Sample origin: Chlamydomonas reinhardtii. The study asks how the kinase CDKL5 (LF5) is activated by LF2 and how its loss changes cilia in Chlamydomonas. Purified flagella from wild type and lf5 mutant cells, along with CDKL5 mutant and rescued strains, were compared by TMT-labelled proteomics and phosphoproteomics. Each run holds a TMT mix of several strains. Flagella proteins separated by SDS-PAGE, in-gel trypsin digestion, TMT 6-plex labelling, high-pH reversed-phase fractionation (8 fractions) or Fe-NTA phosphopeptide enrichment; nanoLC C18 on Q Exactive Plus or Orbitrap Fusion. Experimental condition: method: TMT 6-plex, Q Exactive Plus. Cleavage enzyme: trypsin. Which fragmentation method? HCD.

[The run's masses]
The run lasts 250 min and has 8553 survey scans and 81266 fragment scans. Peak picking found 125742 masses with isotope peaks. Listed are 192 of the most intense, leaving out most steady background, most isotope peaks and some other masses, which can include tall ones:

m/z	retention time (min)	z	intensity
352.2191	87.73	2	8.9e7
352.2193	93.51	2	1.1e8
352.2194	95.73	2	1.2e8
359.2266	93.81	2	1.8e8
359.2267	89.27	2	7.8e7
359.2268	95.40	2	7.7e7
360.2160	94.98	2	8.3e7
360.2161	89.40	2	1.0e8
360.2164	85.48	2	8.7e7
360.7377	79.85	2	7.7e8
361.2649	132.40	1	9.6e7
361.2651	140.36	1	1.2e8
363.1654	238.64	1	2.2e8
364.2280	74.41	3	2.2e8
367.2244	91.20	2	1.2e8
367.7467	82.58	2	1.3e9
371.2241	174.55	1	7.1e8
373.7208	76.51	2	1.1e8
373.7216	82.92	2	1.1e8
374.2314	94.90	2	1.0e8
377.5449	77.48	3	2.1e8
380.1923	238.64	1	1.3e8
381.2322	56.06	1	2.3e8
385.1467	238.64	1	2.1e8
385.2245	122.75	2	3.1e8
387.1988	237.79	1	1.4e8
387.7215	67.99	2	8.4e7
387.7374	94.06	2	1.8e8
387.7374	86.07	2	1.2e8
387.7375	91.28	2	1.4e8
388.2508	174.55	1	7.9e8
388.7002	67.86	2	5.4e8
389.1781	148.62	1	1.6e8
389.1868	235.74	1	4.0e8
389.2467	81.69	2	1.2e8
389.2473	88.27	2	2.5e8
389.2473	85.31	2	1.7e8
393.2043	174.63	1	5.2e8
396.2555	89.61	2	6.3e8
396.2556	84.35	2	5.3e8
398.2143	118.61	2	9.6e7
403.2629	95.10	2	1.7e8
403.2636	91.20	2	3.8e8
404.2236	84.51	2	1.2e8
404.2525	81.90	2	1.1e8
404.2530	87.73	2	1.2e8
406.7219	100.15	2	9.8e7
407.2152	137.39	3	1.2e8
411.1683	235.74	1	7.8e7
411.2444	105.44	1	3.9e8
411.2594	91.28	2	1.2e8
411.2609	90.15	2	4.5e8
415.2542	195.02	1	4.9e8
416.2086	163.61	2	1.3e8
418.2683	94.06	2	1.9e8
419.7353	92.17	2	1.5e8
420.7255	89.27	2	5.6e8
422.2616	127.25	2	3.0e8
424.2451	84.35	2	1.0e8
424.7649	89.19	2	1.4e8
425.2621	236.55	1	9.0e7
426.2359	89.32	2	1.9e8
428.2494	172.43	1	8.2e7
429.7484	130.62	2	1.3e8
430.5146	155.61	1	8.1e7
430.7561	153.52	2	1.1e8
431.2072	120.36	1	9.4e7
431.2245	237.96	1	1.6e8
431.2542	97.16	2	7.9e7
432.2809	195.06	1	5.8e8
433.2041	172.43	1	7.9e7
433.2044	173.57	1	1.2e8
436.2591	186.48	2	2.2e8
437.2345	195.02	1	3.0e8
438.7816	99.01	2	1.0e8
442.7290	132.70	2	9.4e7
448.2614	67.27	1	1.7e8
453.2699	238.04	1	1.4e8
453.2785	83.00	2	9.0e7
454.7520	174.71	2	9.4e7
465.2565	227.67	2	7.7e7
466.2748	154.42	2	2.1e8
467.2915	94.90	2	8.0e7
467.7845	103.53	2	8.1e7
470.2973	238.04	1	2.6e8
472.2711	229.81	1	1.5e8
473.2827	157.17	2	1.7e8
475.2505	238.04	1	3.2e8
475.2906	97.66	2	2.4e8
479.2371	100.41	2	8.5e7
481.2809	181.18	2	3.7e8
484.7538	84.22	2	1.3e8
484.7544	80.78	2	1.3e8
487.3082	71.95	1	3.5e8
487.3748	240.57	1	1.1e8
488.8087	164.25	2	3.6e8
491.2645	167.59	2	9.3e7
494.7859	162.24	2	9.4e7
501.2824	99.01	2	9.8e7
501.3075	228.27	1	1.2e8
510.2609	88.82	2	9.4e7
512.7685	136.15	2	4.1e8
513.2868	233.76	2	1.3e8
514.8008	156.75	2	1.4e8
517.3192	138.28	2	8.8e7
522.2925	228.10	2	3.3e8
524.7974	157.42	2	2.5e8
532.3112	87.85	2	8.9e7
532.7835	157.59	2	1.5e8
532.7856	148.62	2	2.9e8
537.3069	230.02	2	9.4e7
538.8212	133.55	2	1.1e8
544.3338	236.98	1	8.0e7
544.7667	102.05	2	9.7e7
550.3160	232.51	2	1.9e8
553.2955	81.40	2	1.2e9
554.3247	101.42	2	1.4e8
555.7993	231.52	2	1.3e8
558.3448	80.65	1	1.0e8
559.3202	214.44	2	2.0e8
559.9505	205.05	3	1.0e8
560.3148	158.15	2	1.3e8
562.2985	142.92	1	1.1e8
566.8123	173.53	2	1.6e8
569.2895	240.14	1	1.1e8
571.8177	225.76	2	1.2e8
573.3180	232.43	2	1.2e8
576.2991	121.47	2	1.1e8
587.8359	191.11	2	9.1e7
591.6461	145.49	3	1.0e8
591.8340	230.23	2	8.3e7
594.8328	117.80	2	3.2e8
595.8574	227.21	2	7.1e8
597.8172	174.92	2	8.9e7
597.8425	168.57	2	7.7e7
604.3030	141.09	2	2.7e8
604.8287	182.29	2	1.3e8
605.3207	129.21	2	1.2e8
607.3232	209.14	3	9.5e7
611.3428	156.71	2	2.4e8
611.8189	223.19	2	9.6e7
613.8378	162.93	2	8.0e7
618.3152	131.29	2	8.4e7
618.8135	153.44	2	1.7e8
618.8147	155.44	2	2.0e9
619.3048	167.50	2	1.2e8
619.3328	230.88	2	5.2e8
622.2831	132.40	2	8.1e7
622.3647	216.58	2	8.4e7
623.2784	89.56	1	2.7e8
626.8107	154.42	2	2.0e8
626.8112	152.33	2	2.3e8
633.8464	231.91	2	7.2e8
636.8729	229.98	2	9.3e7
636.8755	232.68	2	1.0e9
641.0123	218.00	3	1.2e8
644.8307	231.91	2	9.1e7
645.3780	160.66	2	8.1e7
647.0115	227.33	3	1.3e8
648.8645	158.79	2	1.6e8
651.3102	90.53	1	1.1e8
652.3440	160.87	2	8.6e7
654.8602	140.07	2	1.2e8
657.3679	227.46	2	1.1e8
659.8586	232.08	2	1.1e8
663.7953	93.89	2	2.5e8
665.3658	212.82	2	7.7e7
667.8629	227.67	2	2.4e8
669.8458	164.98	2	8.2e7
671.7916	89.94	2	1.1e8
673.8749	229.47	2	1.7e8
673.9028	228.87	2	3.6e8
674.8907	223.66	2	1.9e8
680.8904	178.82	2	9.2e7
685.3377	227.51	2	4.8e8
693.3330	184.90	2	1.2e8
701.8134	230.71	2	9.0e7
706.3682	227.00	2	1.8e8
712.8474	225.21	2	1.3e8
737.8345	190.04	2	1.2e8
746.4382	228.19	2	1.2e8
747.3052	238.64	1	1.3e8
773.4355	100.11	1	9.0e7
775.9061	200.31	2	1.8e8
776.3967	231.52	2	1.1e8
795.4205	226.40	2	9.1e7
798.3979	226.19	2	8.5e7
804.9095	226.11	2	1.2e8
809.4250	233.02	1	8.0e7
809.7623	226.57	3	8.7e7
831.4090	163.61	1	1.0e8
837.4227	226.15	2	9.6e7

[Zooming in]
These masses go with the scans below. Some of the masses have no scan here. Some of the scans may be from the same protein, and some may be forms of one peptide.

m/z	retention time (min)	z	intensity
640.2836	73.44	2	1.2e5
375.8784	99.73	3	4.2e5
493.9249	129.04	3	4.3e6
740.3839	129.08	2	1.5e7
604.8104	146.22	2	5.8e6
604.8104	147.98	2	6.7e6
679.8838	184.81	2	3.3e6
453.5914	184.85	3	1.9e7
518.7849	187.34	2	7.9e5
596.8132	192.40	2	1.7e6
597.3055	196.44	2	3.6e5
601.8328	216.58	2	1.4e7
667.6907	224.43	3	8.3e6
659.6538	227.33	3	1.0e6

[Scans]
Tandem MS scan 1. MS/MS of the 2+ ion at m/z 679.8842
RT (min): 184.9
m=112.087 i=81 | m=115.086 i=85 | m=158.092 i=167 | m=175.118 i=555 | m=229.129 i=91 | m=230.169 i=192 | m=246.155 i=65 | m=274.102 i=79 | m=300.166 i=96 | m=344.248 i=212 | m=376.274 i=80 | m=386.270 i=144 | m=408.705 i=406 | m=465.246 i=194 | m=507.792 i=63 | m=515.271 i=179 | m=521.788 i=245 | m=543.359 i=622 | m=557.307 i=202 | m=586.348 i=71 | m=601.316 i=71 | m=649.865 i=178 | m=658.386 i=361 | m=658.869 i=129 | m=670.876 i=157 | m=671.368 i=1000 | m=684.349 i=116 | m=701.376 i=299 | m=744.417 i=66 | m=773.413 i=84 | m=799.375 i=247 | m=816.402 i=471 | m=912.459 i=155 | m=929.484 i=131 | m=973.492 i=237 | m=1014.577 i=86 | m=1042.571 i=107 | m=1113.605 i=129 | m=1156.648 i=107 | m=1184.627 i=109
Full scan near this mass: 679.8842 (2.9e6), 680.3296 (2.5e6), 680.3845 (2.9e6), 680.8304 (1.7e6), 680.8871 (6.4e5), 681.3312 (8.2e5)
Peptide: [TMT6plex]-RAEDDLLAAR
Confidence: very high
Lower-ranked matches: n/a
Protein: Coiled-coil domain-containing protein 39 (CCDC39, A8IQE0)
Explained peaks: 112.087 (R-NH3 immonium), 158.092 (y(1)-NH3), 175.118 (y(1)), 229.129 (y(2)-NH3), 230.169 (tag ion), 246.155 (y(2)), 300.166 (y(3)-NH3), 386.270 (b(1)), 408.705 (b(5)²⁺), 465.246 (b(6)²⁺), 521.788 (b(7)²⁺), 543.359 (y(5)), 557.307 (b(8)²⁺), 586.348 (b(3)), 658.386 (y(6)), 670.876 (prec-H2O²⁺), 671.368 (prec-NH3²⁺), 684.349 (b(4)-NH3), 701.376 (b(4)), 773.413 (y(7)), 799.375 (b(5)-NH3), 816.402 (b(5)), 912.459 (b(6)-NH3), 929.484 (b(6)), 973.492 (y(9)), 1014.577 (a(7)), 1042.571 (b(7)), 1113.605 (b(8))

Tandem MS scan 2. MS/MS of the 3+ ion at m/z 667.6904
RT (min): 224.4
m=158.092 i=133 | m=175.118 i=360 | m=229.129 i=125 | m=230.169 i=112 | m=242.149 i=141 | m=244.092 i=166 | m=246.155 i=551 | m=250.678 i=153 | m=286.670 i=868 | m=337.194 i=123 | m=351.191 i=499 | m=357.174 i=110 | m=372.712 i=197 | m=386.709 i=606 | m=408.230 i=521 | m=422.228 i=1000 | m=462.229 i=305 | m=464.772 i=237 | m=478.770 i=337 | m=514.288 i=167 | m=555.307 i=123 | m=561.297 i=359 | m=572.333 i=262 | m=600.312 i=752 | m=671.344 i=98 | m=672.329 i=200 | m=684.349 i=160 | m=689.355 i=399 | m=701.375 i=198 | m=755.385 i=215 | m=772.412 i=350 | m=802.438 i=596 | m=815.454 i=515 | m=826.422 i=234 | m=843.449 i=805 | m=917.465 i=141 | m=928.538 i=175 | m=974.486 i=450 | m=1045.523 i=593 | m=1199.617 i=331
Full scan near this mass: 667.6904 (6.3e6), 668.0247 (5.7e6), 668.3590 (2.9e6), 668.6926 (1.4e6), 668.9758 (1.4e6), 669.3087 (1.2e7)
Peptide: [TMT6plex]-RADEAAIAGDIQVSEAR
Confidence: very high
Lower-ranked matches: n/a
Protein: Coiled-coil domain-containing protein 39 (CCDC39, A8IQE0)
Explained peaks: 158.092 (y(1)-NH3), 175.118 (y(1)), 229.129 (y(2)-NH3), 230.169 (tag ion), 242.149 (internal IQ), 244.092 (internal AGD), 246.155 (y(2)), 286.670 (b(3)²⁺), 351.191 (b(4)²⁺), 357.174 (internal DIQ), 386.709 (b(5)²⁺), 422.228 (b(6)²⁺), 462.229 (y(4)), 478.770 (b(7)²⁺), 514.288 (b(8)²⁺), 555.307 (b(3)-NH3), 561.297 (y(5)), 572.333 (b(3)), 600.312 (b(10)²⁺), 671.344 (y(6)-H2O), 672.329 (y(6)-NH3), 684.349 (b(4)-NH3), 689.355 (y(6)), 701.375 (b(4)), 755.385 (b(5)-NH3), 772.412 (b(5)), 802.438 (y(7)), 815.454 (a(6)), 826.422 (b(6)-NH3), 843.449 (b(6)), 917.465 (y(8)), 974.486 (y(9)), 1045.523 (y(10)), 1199.617 (b(10))

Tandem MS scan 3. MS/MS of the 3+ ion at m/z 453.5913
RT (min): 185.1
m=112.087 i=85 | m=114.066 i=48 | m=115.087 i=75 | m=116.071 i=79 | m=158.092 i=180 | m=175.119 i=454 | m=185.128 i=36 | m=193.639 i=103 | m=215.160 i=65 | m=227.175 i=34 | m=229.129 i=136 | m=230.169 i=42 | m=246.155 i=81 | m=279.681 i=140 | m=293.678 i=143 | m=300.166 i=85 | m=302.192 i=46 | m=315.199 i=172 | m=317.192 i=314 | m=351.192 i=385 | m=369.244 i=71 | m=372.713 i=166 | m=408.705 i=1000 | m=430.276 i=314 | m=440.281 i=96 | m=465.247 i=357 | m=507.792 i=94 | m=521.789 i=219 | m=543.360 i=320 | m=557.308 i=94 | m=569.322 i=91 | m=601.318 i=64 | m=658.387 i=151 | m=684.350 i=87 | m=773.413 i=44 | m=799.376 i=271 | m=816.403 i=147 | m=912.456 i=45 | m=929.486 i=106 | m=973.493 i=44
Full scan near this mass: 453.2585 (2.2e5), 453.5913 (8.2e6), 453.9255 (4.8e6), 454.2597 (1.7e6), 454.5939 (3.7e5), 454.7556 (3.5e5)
The same neutral mass as scan 1, at another charge and at about the same time. The peaks in common include scan 1's b(7)²⁺, b(8)²⁺, y(1), y(2), y(5), y(6), y(7) and y(9).
Peptide: [TMT6plex]-RAEDDLLAAR
Confidence: very high
Lower-ranked matches: n/a
Protein: Coiled-coil domain-containing protein 39 (CCDC39, A8IQE0)
Explained peaks: 112.087 (R-NH3 immonium), 158.092 (y(1)-NH3), 175.119 (y(1)), 185.128 (internal LA), 193.639 (b(1)²⁺), 227.175 (internal LL), 229.129 (y(2)-NH3), 230.169 (tag ion), 246.155 (y(2)), 293.678 (b(3)²⁺), 300.166 (y(3)-NH3), 317.192 (y(3)), 351.192 (b(4)²⁺), 408.705 (b(5)²⁺), 430.276 (y(4)), 440.281 (b(2)-NH3), 465.247 (b(6)²⁺), 521.789 (b(7)²⁺), 543.360 (y(5)), 557.308 (b(8)²⁺), 569.322 (b(3)-NH3), 658.387 (y(6)), 684.350 (b(4)-NH3), 773.413 (y(7)), 799.376 (b(5)-NH3), 816.403 (b(5)), 912.456 (b(6)-NH3), 929.486 (b(6)), 973.493 (y(9))

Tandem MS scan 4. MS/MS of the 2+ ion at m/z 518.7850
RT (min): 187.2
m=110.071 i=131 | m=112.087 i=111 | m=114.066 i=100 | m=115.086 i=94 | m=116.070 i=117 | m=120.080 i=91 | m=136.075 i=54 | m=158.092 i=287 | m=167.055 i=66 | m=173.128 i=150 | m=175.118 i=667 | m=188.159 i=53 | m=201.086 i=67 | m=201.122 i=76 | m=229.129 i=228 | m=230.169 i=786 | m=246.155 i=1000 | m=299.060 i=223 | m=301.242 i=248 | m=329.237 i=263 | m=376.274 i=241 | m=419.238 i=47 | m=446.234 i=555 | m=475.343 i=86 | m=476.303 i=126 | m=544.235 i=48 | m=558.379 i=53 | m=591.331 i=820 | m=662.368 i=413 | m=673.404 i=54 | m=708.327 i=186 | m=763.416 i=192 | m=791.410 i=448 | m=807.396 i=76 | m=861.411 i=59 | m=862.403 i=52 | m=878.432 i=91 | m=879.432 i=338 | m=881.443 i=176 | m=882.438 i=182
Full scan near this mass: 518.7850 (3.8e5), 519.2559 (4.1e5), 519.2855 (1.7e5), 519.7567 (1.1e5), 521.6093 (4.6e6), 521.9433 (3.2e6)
Peptide: [TMT6plex]-VFDAEAR
Confidence: very high
Lower-ranked matches: n/a
Protein: Kinesin motor domain-containing protein (CHLRE_12g546100v5, A0A2K3D6I6)
Explained peaks: 112.087 (R-NH3 immonium), 120.080 (F immonium), 158.092 (y(1)-NH3), 175.118 (y(1)), 201.086 (internal AE), 229.129 (y(2)-NH3), 230.169 (tag ion), 246.155 (y(2)), 301.242 (a(1)), 329.237 (b(1)), 446.234 (y(4)), 476.303 (b(2)), 544.235 (y(5)-NH3), 591.331 (b(3)), 662.368 (b(4)), 708.327 (y(6)), 763.416 (a(5)), 791.410 (b(5))

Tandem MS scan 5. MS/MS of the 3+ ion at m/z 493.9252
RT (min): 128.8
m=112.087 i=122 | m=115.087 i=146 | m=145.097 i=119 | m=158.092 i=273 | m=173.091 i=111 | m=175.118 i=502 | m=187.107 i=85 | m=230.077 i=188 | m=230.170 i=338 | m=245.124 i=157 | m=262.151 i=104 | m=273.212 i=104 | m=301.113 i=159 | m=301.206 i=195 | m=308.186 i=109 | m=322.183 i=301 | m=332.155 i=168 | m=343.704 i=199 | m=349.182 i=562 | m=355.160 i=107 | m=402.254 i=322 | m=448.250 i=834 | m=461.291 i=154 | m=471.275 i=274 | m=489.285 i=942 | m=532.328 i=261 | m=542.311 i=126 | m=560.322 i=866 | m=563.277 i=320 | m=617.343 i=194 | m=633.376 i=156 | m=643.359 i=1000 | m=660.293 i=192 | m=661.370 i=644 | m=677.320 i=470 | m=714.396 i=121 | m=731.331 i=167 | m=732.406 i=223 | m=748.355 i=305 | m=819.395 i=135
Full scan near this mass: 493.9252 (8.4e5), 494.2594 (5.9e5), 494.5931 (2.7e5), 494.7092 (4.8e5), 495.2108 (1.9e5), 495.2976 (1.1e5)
Peptide: [TMT6plex]-ATSATAANDVSSR
Confidence: very high
Lower-ranked matches: n/a
Protein: Kinesin motor domain-containing protein (CHLRE_12g546100v5, A0A2K3D6I6)
Explained peaks: 112.087 (R-NH3 immonium), 145.097 (internal AT-CO), 158.092 (y(1)-NH3), 173.091 (internal AT), 175.118 (y(1)), 187.107 (internal VS), 230.077 (internal ND), 230.170 (tag ion), 245.124 (y(2)-NH3), 262.151 (y(2)), 273.212 (a(1)), 301.113 (internal AND), 301.206 (b(1)), 332.155 (y(3)-NH3), 349.182 (y(3)), 402.254 (b(2)), 448.250 (y(4)), 461.291 (a(3)), 471.275 (b(3)-H2O), 489.285 (b(3)), 532.328 (a(4)), 542.311 (b(4)-H2O), 560.322 (b(4)), 563.277 (y(5)), 633.376 (a(5)), 643.359 (b(5)-H2O), 660.293 (y(6)-NH3), 661.370 (b(5)), 677.320 (y(6)), 714.396 (b(6)-H2O), 731.331 (y(7)-NH3), 732.406 (b(6)), 748.355 (y(7)), 819.395 (y(8))

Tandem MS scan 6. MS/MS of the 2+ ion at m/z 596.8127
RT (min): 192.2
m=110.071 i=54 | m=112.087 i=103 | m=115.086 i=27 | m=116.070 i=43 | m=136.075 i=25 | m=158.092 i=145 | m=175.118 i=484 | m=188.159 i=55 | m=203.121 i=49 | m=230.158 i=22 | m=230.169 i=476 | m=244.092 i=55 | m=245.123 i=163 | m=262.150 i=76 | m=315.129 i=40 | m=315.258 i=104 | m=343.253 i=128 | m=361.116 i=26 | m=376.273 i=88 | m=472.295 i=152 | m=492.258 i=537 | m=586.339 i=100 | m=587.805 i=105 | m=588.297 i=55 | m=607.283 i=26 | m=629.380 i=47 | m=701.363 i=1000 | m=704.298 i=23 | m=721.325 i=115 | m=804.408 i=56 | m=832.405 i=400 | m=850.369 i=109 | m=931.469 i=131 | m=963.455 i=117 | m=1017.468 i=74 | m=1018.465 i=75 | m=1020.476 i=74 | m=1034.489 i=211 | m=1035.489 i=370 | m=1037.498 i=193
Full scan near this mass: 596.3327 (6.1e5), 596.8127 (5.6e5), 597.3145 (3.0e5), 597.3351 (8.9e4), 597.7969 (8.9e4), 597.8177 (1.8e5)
Peptide: [TMT6plex]-LENDMVSR
Confidence: very high
Lower-ranked matches: n/a
Protein: Coiled-coil domain-containing protein 39 (CCDC39, A8IQE0)
Explained peaks: 112.087 (R-NH3 immonium), 158.092 (y(1)-NH3), 175.118 (y(1)), 230.169 (tag ion), 244.092 (internal EN), 245.123 (y(2)-NH3), 262.150 (y(2)), 315.258 (a(1)), 343.253 (b(1)), 361.116 (internal NDM), 472.295 (b(2)), 492.258 (y(4)), 586.339 (b(3)), 587.805 (prec-H2O²⁺), 588.297 (prec-NH3²⁺), 607.283 (y(5)), 701.363 (b(4)), 704.298 (y(6)-NH3), 721.325 (y(6)), 804.408 (a(5)), 832.405 (b(5)), 850.369 (y(7)), 931.469 (b(6))

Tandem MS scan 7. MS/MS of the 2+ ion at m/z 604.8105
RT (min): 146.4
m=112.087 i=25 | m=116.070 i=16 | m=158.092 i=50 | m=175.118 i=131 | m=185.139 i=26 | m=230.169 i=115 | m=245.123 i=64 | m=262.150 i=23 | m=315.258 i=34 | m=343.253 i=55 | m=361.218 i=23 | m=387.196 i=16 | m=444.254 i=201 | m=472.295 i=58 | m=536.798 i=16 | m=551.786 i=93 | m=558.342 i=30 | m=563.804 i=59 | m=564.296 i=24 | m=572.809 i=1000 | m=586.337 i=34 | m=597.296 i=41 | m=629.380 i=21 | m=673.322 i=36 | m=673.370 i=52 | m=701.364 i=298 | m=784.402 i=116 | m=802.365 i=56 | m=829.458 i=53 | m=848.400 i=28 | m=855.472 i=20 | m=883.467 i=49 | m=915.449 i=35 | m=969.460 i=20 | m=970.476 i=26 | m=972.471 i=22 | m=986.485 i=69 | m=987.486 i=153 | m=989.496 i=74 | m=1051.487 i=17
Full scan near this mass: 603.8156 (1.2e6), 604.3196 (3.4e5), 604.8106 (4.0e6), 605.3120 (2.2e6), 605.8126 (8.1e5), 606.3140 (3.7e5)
Relative to scan 6, this peptide measures about 16.00 Da heavier. The peaks in common include scan 6's b(1), b(2), b(3), b(4), y(1) and y(2). Moved by the same mass: scan 6's b(5) to 848.400.
Peptide: [TMT6plex]-LENDM[Oxidation]VSR
Confidence: very high
Lower-ranked matches: n/a
Protein: Coiled-coil domain-containing protein 39 (CCDC39, A8IQE0)
Explained peaks: 112.087 (R-NH3 immonium), 158.092 (y(1)-NH3), 175.118 (y(1)), 230.169 (tag ion), 245.123 (y(2)-NH3), 262.150 (y(2)), 315.258 (a(1)), 343.253 (b(1)), 361.218 (y(3)), 444.254 (y(4)-CH4SO), 472.295 (b(2)), 558.342 (a(3)), 572.809 (prec-CH4SO²⁺), 586.337 (b(3)), 673.322 (y(6)-CH4SO), 673.370 (a(4)), 701.364 (b(4)), 784.402 (b(5)-CH4SO), 802.365 (y(7)-CH4SO), 848.400 (b(5)), 883.467 (b(6)-CH4SO)

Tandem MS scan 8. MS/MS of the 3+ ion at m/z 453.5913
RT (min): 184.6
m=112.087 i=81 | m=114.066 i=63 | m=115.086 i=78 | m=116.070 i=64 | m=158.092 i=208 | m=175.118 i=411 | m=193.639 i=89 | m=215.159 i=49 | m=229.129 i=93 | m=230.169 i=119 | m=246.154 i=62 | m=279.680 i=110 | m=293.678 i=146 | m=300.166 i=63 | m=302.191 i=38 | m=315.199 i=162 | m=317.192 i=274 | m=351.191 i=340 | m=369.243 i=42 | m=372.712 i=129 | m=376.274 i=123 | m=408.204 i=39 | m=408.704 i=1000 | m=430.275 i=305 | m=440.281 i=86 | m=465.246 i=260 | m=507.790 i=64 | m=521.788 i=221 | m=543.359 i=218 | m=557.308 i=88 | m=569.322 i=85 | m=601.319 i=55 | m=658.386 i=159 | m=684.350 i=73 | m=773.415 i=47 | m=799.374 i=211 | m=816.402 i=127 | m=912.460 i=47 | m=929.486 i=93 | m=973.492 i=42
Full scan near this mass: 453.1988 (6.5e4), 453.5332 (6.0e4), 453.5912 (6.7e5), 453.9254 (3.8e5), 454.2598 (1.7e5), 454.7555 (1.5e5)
Same precursor as scan 3. The peaks in common include that scan's y(1), y(2), y(3), y(4), y(5), y(6), y(7) and y(9).
Peptide: [TMT6plex]-RAEDDLLAAR
Confidence: very high
Lower-ranked matches: n/a
Protein: Coiled-coil domain-containing protein 39 (CCDC39, A8IQE0)
Explained peaks: 112.087 (R-NH3 immonium), 158.092 (y(1)-NH3), 175.118 (y(1)), 193.639 (b(1)²⁺), 229.129 (y(2)-NH3), 230.169 (tag ion), 246.154 (y(2)), 293.678 (b(3)²⁺), 300.166 (y(3)-NH3), 317.192 (y(3)), 351.191 (b(4)²⁺), 408.704 (b(5)²⁺), 430.275 (y(4)), 440.281 (b(2)-NH3), 465.246 (b(6)²⁺), 521.788 (b(7)²⁺), 543.359 (y(5)), 557.308 (b(8)²⁺), 569.322 (b(3)-NH3), 658.386 (y(6)), 684.350 (b(4)-NH3), 773.415 (y(7)), 799.374 (b(5)-NH3), 816.402 (b(5)), 912.460 (b(6)-NH3), 929.486 (b(6)), 973.492 (y(9))

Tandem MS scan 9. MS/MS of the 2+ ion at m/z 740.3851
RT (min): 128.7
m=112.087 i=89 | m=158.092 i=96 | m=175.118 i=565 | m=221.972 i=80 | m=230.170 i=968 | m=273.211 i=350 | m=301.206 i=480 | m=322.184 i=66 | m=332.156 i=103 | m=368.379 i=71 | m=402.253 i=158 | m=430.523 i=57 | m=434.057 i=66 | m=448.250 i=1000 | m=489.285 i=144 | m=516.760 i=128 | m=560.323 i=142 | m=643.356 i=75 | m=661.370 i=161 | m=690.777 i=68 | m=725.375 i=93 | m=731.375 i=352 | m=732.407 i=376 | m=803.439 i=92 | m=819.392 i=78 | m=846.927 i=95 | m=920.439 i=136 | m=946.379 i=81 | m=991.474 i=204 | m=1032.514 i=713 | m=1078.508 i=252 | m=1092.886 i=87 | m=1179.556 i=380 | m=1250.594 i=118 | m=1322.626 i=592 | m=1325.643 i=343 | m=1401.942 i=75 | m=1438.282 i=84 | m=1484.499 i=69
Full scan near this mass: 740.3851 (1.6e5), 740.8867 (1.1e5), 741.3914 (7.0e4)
Same neutral mass as scan 5, in a different charge state and at about the same time. Recurring here: scan 5's b(2), b(3), b(4), b(5), b(6), y(1), y(4) and y(8).
Peptide: [TMT6plex]-ATSATAANDVSSR
Confidence: very high
Lower-ranked matches: n/a
Protein: Kinesin motor domain-containing protein (CHLRE_12g546100v5, A0A2K3D6I6)
Explained peaks: 112.087 (R-NH3 immonium), 158.092 (y(1)-NH3), 175.118 (y(1)), 230.170 (tag ion), 273.211 (a(1)), 301.206 (b(1)), 332.156 (y(3)-NH3), 402.253 (b(2)), 448.250 (y(4)), 489.285 (b(3)), 560.323 (b(4)), 643.356 (b(5)-H2O), 661.370 (b(5)), 731.375 (prec-H2O²⁺), 732.407 (b(6)), 803.439 (b(7)), 819.392 (y(8)), 920.439 (y(9)), 991.474 (y(10)), 1032.514 (b(9)), 1078.508 (y(11)), 1179.556 (y(12))

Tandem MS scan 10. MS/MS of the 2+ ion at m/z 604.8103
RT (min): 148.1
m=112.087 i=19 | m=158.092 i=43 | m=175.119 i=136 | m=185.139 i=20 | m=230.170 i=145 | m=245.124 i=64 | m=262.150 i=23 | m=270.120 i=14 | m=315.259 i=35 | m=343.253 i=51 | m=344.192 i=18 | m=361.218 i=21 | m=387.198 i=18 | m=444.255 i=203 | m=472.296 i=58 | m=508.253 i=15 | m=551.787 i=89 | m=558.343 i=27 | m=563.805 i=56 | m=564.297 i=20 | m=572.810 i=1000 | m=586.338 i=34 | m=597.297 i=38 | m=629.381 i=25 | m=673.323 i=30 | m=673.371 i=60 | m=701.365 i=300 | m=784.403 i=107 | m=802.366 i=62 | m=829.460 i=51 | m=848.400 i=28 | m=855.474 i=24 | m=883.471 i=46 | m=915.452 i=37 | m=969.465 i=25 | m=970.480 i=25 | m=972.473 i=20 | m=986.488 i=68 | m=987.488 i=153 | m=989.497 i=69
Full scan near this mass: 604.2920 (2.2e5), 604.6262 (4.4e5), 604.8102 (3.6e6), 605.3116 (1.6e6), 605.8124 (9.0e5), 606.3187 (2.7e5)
Same precursor as scan 7, but 2 min later. The peaks in common include scan 7's b(1), b(2), b(3), b(4), b(5), y(1), y(2) and y(3).
Peptide: [TMT6plex]-LENDM[Oxidation]VSR
Confidence: very high
Lower-ranked matches: n/a
Protein: Coiled-coil domain-containing protein 39 (CCDC39, A8IQE0)
Explained peaks: 112.087 (R-NH3 immonium), 158.092 (y(1)-NH3), 175.119 (y(1)), 230.170 (tag ion), 245.124 (y(2)-NH3), 262.150 (y(2)), 315.259 (a(1)), 343.253 (b(1)), 344.192 (y(3)-NH3), 361.218 (y(3)), 444.255 (y(4)-CH4SO), 472.296 (b(2)), 508.253 (y(4)), 558.343 (a(3)), 572.810 (prec-CH4SO²⁺), 586.338 (b(3)), 673.323 (y(6)-CH4SO), 673.371 (a(4)), 701.365 (b(4)), 784.403 (b(5)-CH4SO), 802.366 (y(7)-CH4SO), 848.400 (b(5)), 883.471 (b(6)-CH4SO)

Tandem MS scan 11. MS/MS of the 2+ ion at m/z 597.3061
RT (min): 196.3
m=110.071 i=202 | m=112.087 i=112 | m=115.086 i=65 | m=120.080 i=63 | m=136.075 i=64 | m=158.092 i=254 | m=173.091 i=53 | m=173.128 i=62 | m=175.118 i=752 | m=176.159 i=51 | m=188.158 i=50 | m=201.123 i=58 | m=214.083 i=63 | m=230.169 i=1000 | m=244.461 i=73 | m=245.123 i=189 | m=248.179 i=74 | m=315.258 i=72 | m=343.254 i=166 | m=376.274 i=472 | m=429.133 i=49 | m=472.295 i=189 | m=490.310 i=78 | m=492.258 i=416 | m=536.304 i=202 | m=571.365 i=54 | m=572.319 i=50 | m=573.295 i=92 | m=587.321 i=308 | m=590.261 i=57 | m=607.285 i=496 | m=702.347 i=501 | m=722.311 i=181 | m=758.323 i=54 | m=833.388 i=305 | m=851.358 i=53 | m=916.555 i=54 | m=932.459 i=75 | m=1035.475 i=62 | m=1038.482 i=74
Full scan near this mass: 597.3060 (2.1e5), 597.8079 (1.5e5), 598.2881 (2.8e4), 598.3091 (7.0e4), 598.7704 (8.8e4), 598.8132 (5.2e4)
Against scan 6, the neutral mass is about 0.99 Da heavier. Shared peaks include scan 6's b(1), b(2), y(1), y(4) and y(5). Moved by the same mass: scan 6's b(3) to 587.321, b(4) to 702.347, b(5) to 833.388, b(6) to 932.459, y(6) to 722.311.
Peptide: [TMT6plex]-LEN[Deamidated]DMVSR
Confidence: very high
Lower-ranked matches: n/a
Protein: Coiled-coil domain-containing protein 39 (CCDC39, A8IQE0)
Explained peaks: 112.087 (R-NH3 immonium), 158.092 (y(1)-NH3), 175.118 (y(1)), 230.169 (tag ion), 245.123 (y(2)-NH3), 315.258 (a(1)), 343.254 (b(1)), 472.295 (b(2)), 492.258 (y(4)), 587.321 (b(3)), 590.261 (y(5)-NH3), 607.285 (y(5)), 702.347 (b(4)), 722.311 (y(6)), 833.388 (b(5)), 851.358 (y(7)), 932.459 (b(6))

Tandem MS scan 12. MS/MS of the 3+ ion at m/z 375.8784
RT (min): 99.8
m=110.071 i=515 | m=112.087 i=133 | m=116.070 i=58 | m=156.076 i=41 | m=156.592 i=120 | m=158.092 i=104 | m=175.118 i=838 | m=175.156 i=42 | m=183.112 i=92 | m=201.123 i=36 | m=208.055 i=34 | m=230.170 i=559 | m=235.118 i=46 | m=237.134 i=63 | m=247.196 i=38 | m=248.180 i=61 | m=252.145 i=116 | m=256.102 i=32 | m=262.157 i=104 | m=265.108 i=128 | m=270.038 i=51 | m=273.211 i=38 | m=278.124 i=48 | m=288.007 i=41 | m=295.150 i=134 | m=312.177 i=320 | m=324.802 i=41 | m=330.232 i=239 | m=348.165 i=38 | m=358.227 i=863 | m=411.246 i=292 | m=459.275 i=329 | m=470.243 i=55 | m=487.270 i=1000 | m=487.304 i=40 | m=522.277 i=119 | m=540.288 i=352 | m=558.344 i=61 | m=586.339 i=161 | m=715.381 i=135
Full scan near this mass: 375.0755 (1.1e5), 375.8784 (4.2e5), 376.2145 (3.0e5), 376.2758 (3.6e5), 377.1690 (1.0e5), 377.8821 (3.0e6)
Peptide: [TMT6plex]-QEVEVHR
Confidence: very high
Lower-ranked matches: n/a
Protein: Coiled-coil domain-containing protein 39 (CCDC39, A8IQE0)
Explained peaks: 110.071 (H immonium), 112.087 (R-NH3 immonium), 156.592 (y(2)²⁺), 158.092 (y(1)-NH3), 175.118 (y(1)), 230.170 (tag ion), 237.134 (internal VH), 295.150 (y(2)-NH3), 312.177 (y(2)), 330.232 (a(1)), 358.227 (b(1)), 411.246 (y(3)), 459.275 (a(2)), 470.243 (b(2)-NH3), 487.270 (b(2)), 522.277 (y(4)-H2O), 540.288 (y(4)), 558.344 (a(3)), 586.339 (b(3)), 715.381 (b(4))

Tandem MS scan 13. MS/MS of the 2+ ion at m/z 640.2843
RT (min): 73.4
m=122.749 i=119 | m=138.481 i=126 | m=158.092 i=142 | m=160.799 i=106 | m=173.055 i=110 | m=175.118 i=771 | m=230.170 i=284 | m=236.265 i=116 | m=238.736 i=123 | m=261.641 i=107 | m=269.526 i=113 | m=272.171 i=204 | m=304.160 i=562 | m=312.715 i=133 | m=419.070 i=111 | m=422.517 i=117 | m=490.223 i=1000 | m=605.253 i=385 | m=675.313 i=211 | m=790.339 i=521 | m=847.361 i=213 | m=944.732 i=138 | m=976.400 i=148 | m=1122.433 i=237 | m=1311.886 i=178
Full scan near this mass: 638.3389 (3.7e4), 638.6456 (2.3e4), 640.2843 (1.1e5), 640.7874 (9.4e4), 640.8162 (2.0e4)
Peptide: [TMT6plex]-GSGEDDGEER
Confidence: high
Lower-ranked matches: n/a
Protein: Coiled-coil domain-containing protein 39 (CCDC39, A8IQE0)
Explained peaks: 158.092 (y(1)-NH3), 173.055 (internal DG), 175.118 (y(1)), 230.170 (tag ion), 304.160 (y(2)), 490.223 (y(4)), 605.253 (y(5)), 675.313 (b(5)), 790.339 (b(6)), 847.361 (b(7)), 976.400 (b(8))

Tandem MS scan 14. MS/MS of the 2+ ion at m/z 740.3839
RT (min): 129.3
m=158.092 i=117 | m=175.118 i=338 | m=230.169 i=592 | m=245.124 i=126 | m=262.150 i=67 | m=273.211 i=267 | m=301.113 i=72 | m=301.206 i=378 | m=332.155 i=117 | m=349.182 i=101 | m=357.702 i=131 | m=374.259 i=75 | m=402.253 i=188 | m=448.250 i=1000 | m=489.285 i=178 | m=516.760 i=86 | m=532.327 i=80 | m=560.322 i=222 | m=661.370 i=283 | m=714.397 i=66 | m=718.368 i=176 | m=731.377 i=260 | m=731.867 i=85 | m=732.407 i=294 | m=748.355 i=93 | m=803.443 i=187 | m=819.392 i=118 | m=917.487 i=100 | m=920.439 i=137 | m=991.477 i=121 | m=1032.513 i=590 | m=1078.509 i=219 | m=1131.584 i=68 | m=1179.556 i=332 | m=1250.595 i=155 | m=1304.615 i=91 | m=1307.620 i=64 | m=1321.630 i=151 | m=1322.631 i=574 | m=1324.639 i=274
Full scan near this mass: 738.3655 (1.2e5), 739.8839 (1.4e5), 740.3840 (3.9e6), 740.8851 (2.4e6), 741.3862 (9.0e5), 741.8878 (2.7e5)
The same neutral mass as scan 5, in a different charge state and at about the same time. Recurring here: scan 5's b(5), b(6), y(1), y(2), y(3), y(4), y(7) and y(8).
Peptide: [TMT6plex]-ATSATAANDVSSR
Confidence: very high
Lower-ranked matches: n/a
Protein: Kinesin motor domain-containing protein (CHLRE_12g546100v5, A0A2K3D6I6)
Explained peaks: 158.092 (y(1)-NH3), 175.118 (y(1)), 230.169 (tag ion), 245.124 (y(2)-NH3), 262.150 (y(2)), 273.211 (a(1)), 301.113 (internal AND), 301.206 (b(1)), 332.155 (y(3)-NH3), 349.182 (y(3)), 374.259 (a(2)), 402.253 (b(2)), 448.250 (y(4)), 489.285 (b(3)), 532.327 (a(4)), 560.322 (b(4)), 661.370 (b(5)), 714.397 (b(6)-H2O), 731.377 (prec-H2O²⁺), 731.867 (prec-NH3²⁺), 732.407 (b(6)), 748.355 (y(7)), 803.443 (b(7)), 819.392 (y(8)), 917.487 (b(8)), 920.439 (y(9)), 991.477 (y(10)), 1032.513 (b(9)), 1078.509 (y(11)), 1131.584 (b(10)), 1179.556 (y(12))

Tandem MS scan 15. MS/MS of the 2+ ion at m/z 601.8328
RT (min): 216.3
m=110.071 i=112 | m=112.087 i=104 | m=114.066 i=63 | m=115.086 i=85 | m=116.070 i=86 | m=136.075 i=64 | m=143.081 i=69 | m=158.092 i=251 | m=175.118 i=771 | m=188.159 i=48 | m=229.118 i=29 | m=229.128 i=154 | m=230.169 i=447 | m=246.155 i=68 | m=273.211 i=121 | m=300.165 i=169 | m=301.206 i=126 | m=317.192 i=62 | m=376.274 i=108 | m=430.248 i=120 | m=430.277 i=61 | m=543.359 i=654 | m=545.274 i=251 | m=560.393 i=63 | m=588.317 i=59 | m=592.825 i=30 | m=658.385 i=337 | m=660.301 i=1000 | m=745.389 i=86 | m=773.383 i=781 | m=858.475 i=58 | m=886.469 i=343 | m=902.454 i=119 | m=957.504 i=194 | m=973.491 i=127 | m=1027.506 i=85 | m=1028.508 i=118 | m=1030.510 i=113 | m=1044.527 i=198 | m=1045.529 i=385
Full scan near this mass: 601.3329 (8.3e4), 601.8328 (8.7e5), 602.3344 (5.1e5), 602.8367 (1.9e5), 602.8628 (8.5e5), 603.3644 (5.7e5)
Against scan 3, this peptide measures about 156.10 Da lighter. Recurring here: that scan's y(1), y(2), y(3), y(4), y(5) and y(6). Shifted by that mass: scan 3's b(5) to 660.301 (b(4) here), b(6) to 773.383 (b(5) here).
Peptide: [TMT6plex]-AEDDLLAAR
Confidence: very high
Lower-ranked matches: n/a
Protein: Coiled-coil domain-containing protein 39 (CCDC39, A8IQE0)
Explained peaks: 112.087 (R-NH3 immonium), 115.086 (internal AA-CO), 143.081 (internal AA), 158.092 (y(1)-NH3), 175.118 (y(1)), 229.118 (internal DL), 229.128 (y(2)-NH3), 230.169 (tag ion), 246.155 (y(2)), 273.211 (a(1)), 300.165 (y(3)-NH3), 301.206 (b(1)), 317.192 (y(3)), 430.248 (b(2)), 430.277 (y(4)), 543.359 (y(5)), 545.274 (b(3)), 592.825 (prec-H2O²⁺), 658.385 (y(6)), 660.301 (b(4)), 745.389 (a(5)), 773.383 (b(5)), 858.475 (a(6)), 886.469 (b(6)), 902.454 (y(8)), 957.504 (b(7))

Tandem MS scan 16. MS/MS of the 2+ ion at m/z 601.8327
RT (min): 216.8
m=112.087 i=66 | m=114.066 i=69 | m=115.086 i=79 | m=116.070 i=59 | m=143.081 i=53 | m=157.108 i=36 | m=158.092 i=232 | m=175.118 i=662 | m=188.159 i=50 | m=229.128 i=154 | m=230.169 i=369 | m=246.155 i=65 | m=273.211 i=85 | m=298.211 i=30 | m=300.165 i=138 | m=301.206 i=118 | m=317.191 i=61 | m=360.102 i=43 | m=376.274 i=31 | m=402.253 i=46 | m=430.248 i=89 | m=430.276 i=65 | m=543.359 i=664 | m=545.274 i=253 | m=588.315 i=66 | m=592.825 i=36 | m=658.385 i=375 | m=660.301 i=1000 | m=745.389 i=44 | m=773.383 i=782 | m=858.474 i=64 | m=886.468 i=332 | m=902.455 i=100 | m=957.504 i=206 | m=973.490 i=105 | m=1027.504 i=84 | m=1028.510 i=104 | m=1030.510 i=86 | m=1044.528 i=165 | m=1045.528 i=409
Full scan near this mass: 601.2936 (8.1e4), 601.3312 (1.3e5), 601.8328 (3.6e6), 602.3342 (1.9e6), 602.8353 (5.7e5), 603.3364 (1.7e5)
Same precursor as scan 15. Recurring here: scan 15's b(7), y(1), y(2), y(3), y(4), y(5), y(6) and y(8).
Peptide: [TMT6plex]-AEDDLLAAR
Confidence: very high
Lower-ranked matches: n/a
Protein: Coiled-coil domain-containing protein 39 (CCDC39, A8IQE0)
Explained peaks: 112.087 (R-NH3 immonium), 115.086 (internal AA-CO), 143.081 (internal AA), 157.108 (y(1)-H2O), 158.092 (y(1)-NH3), 175.118 (y(1)), 229.128 (y(2)-NH3), 230.169 (tag ion), 246.155 (y(2)), 273.211 (a(1)), 298.211 (internal LLA), 300.165 (y(3)-NH3), 301.206 (b(1)), 317.191 (y(3)), 360.102 (internal EDD), 402.253 (a(2)), 430.248 (b(2)), 430.276 (y(4)), 543.359 (y(5)), 545.274 (b(3)), 592.825 (prec-H2O²⁺), 658.385 (y(6)), 660.301 (b(4)), 745.389 (a(5)), 773.383 (b(5)), 858.474 (a(6)), 886.468 (b(6)), 902.455 (y(8)), 957.504 (b(7))

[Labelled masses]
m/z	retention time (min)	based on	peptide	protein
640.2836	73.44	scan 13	[TMT6plex]-GSGEDDGEER	CCDC39
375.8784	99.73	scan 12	[TMT6plex]-QEVEVHR	CCDC39
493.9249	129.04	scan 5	[TMT6plex]-ATSATAANDVSSR	Kinesin motor domain-containing protein (A0A2K3D6I6)
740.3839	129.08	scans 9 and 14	[TMT6plex]-ATSATAANDVSSR	Kinesin motor domain-containing protein (A0A2K3D6I6)
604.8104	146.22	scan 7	[TMT6plex]-LENDM[Oxidation]VSR	CCDC39
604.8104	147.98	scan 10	[TMT6plex]-LENDM[Oxidation]VSR	CCDC39
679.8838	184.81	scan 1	[TMT6plex]-RAEDDLLAAR	CCDC39
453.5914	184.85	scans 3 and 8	[TMT6plex]-RAEDDLLAAR	CCDC39
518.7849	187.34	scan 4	[TMT6plex]-VFDAEAR	Kinesin motor domain-containing protein (A0A2K3D6I6)
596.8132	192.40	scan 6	[TMT6plex]-LENDMVSR	CCDC39
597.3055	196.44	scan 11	[TMT6plex]-LEN[Deamidated]DMVSR	CCDC39
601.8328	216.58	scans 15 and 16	[TMT6plex]-AEDDLLAAR	CCDC39
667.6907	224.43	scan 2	[TMT6plex]-RADEAAIAGDIQVSEAR	CCDC39
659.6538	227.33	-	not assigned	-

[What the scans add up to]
- Scans 1, 2, 3, 6, 7, 8, 10, 11, 12, 13, 15 and 16: 6 peptides of Coiled-coil domain-containing protein 39 (CCDC39, A8IQE0). These scans cover residues 486-495, 517-524, 580-586, 630-639 and 724-740 of its 894 residues.
- Scans 4, 5, 9 and 14: 2 peptides of Kinesin motor domain-containing protein (CHLRE_12g546100v5, A0A2K3D6I6). These scans cover residues 52-58 and 268-280 of its 1054 residues.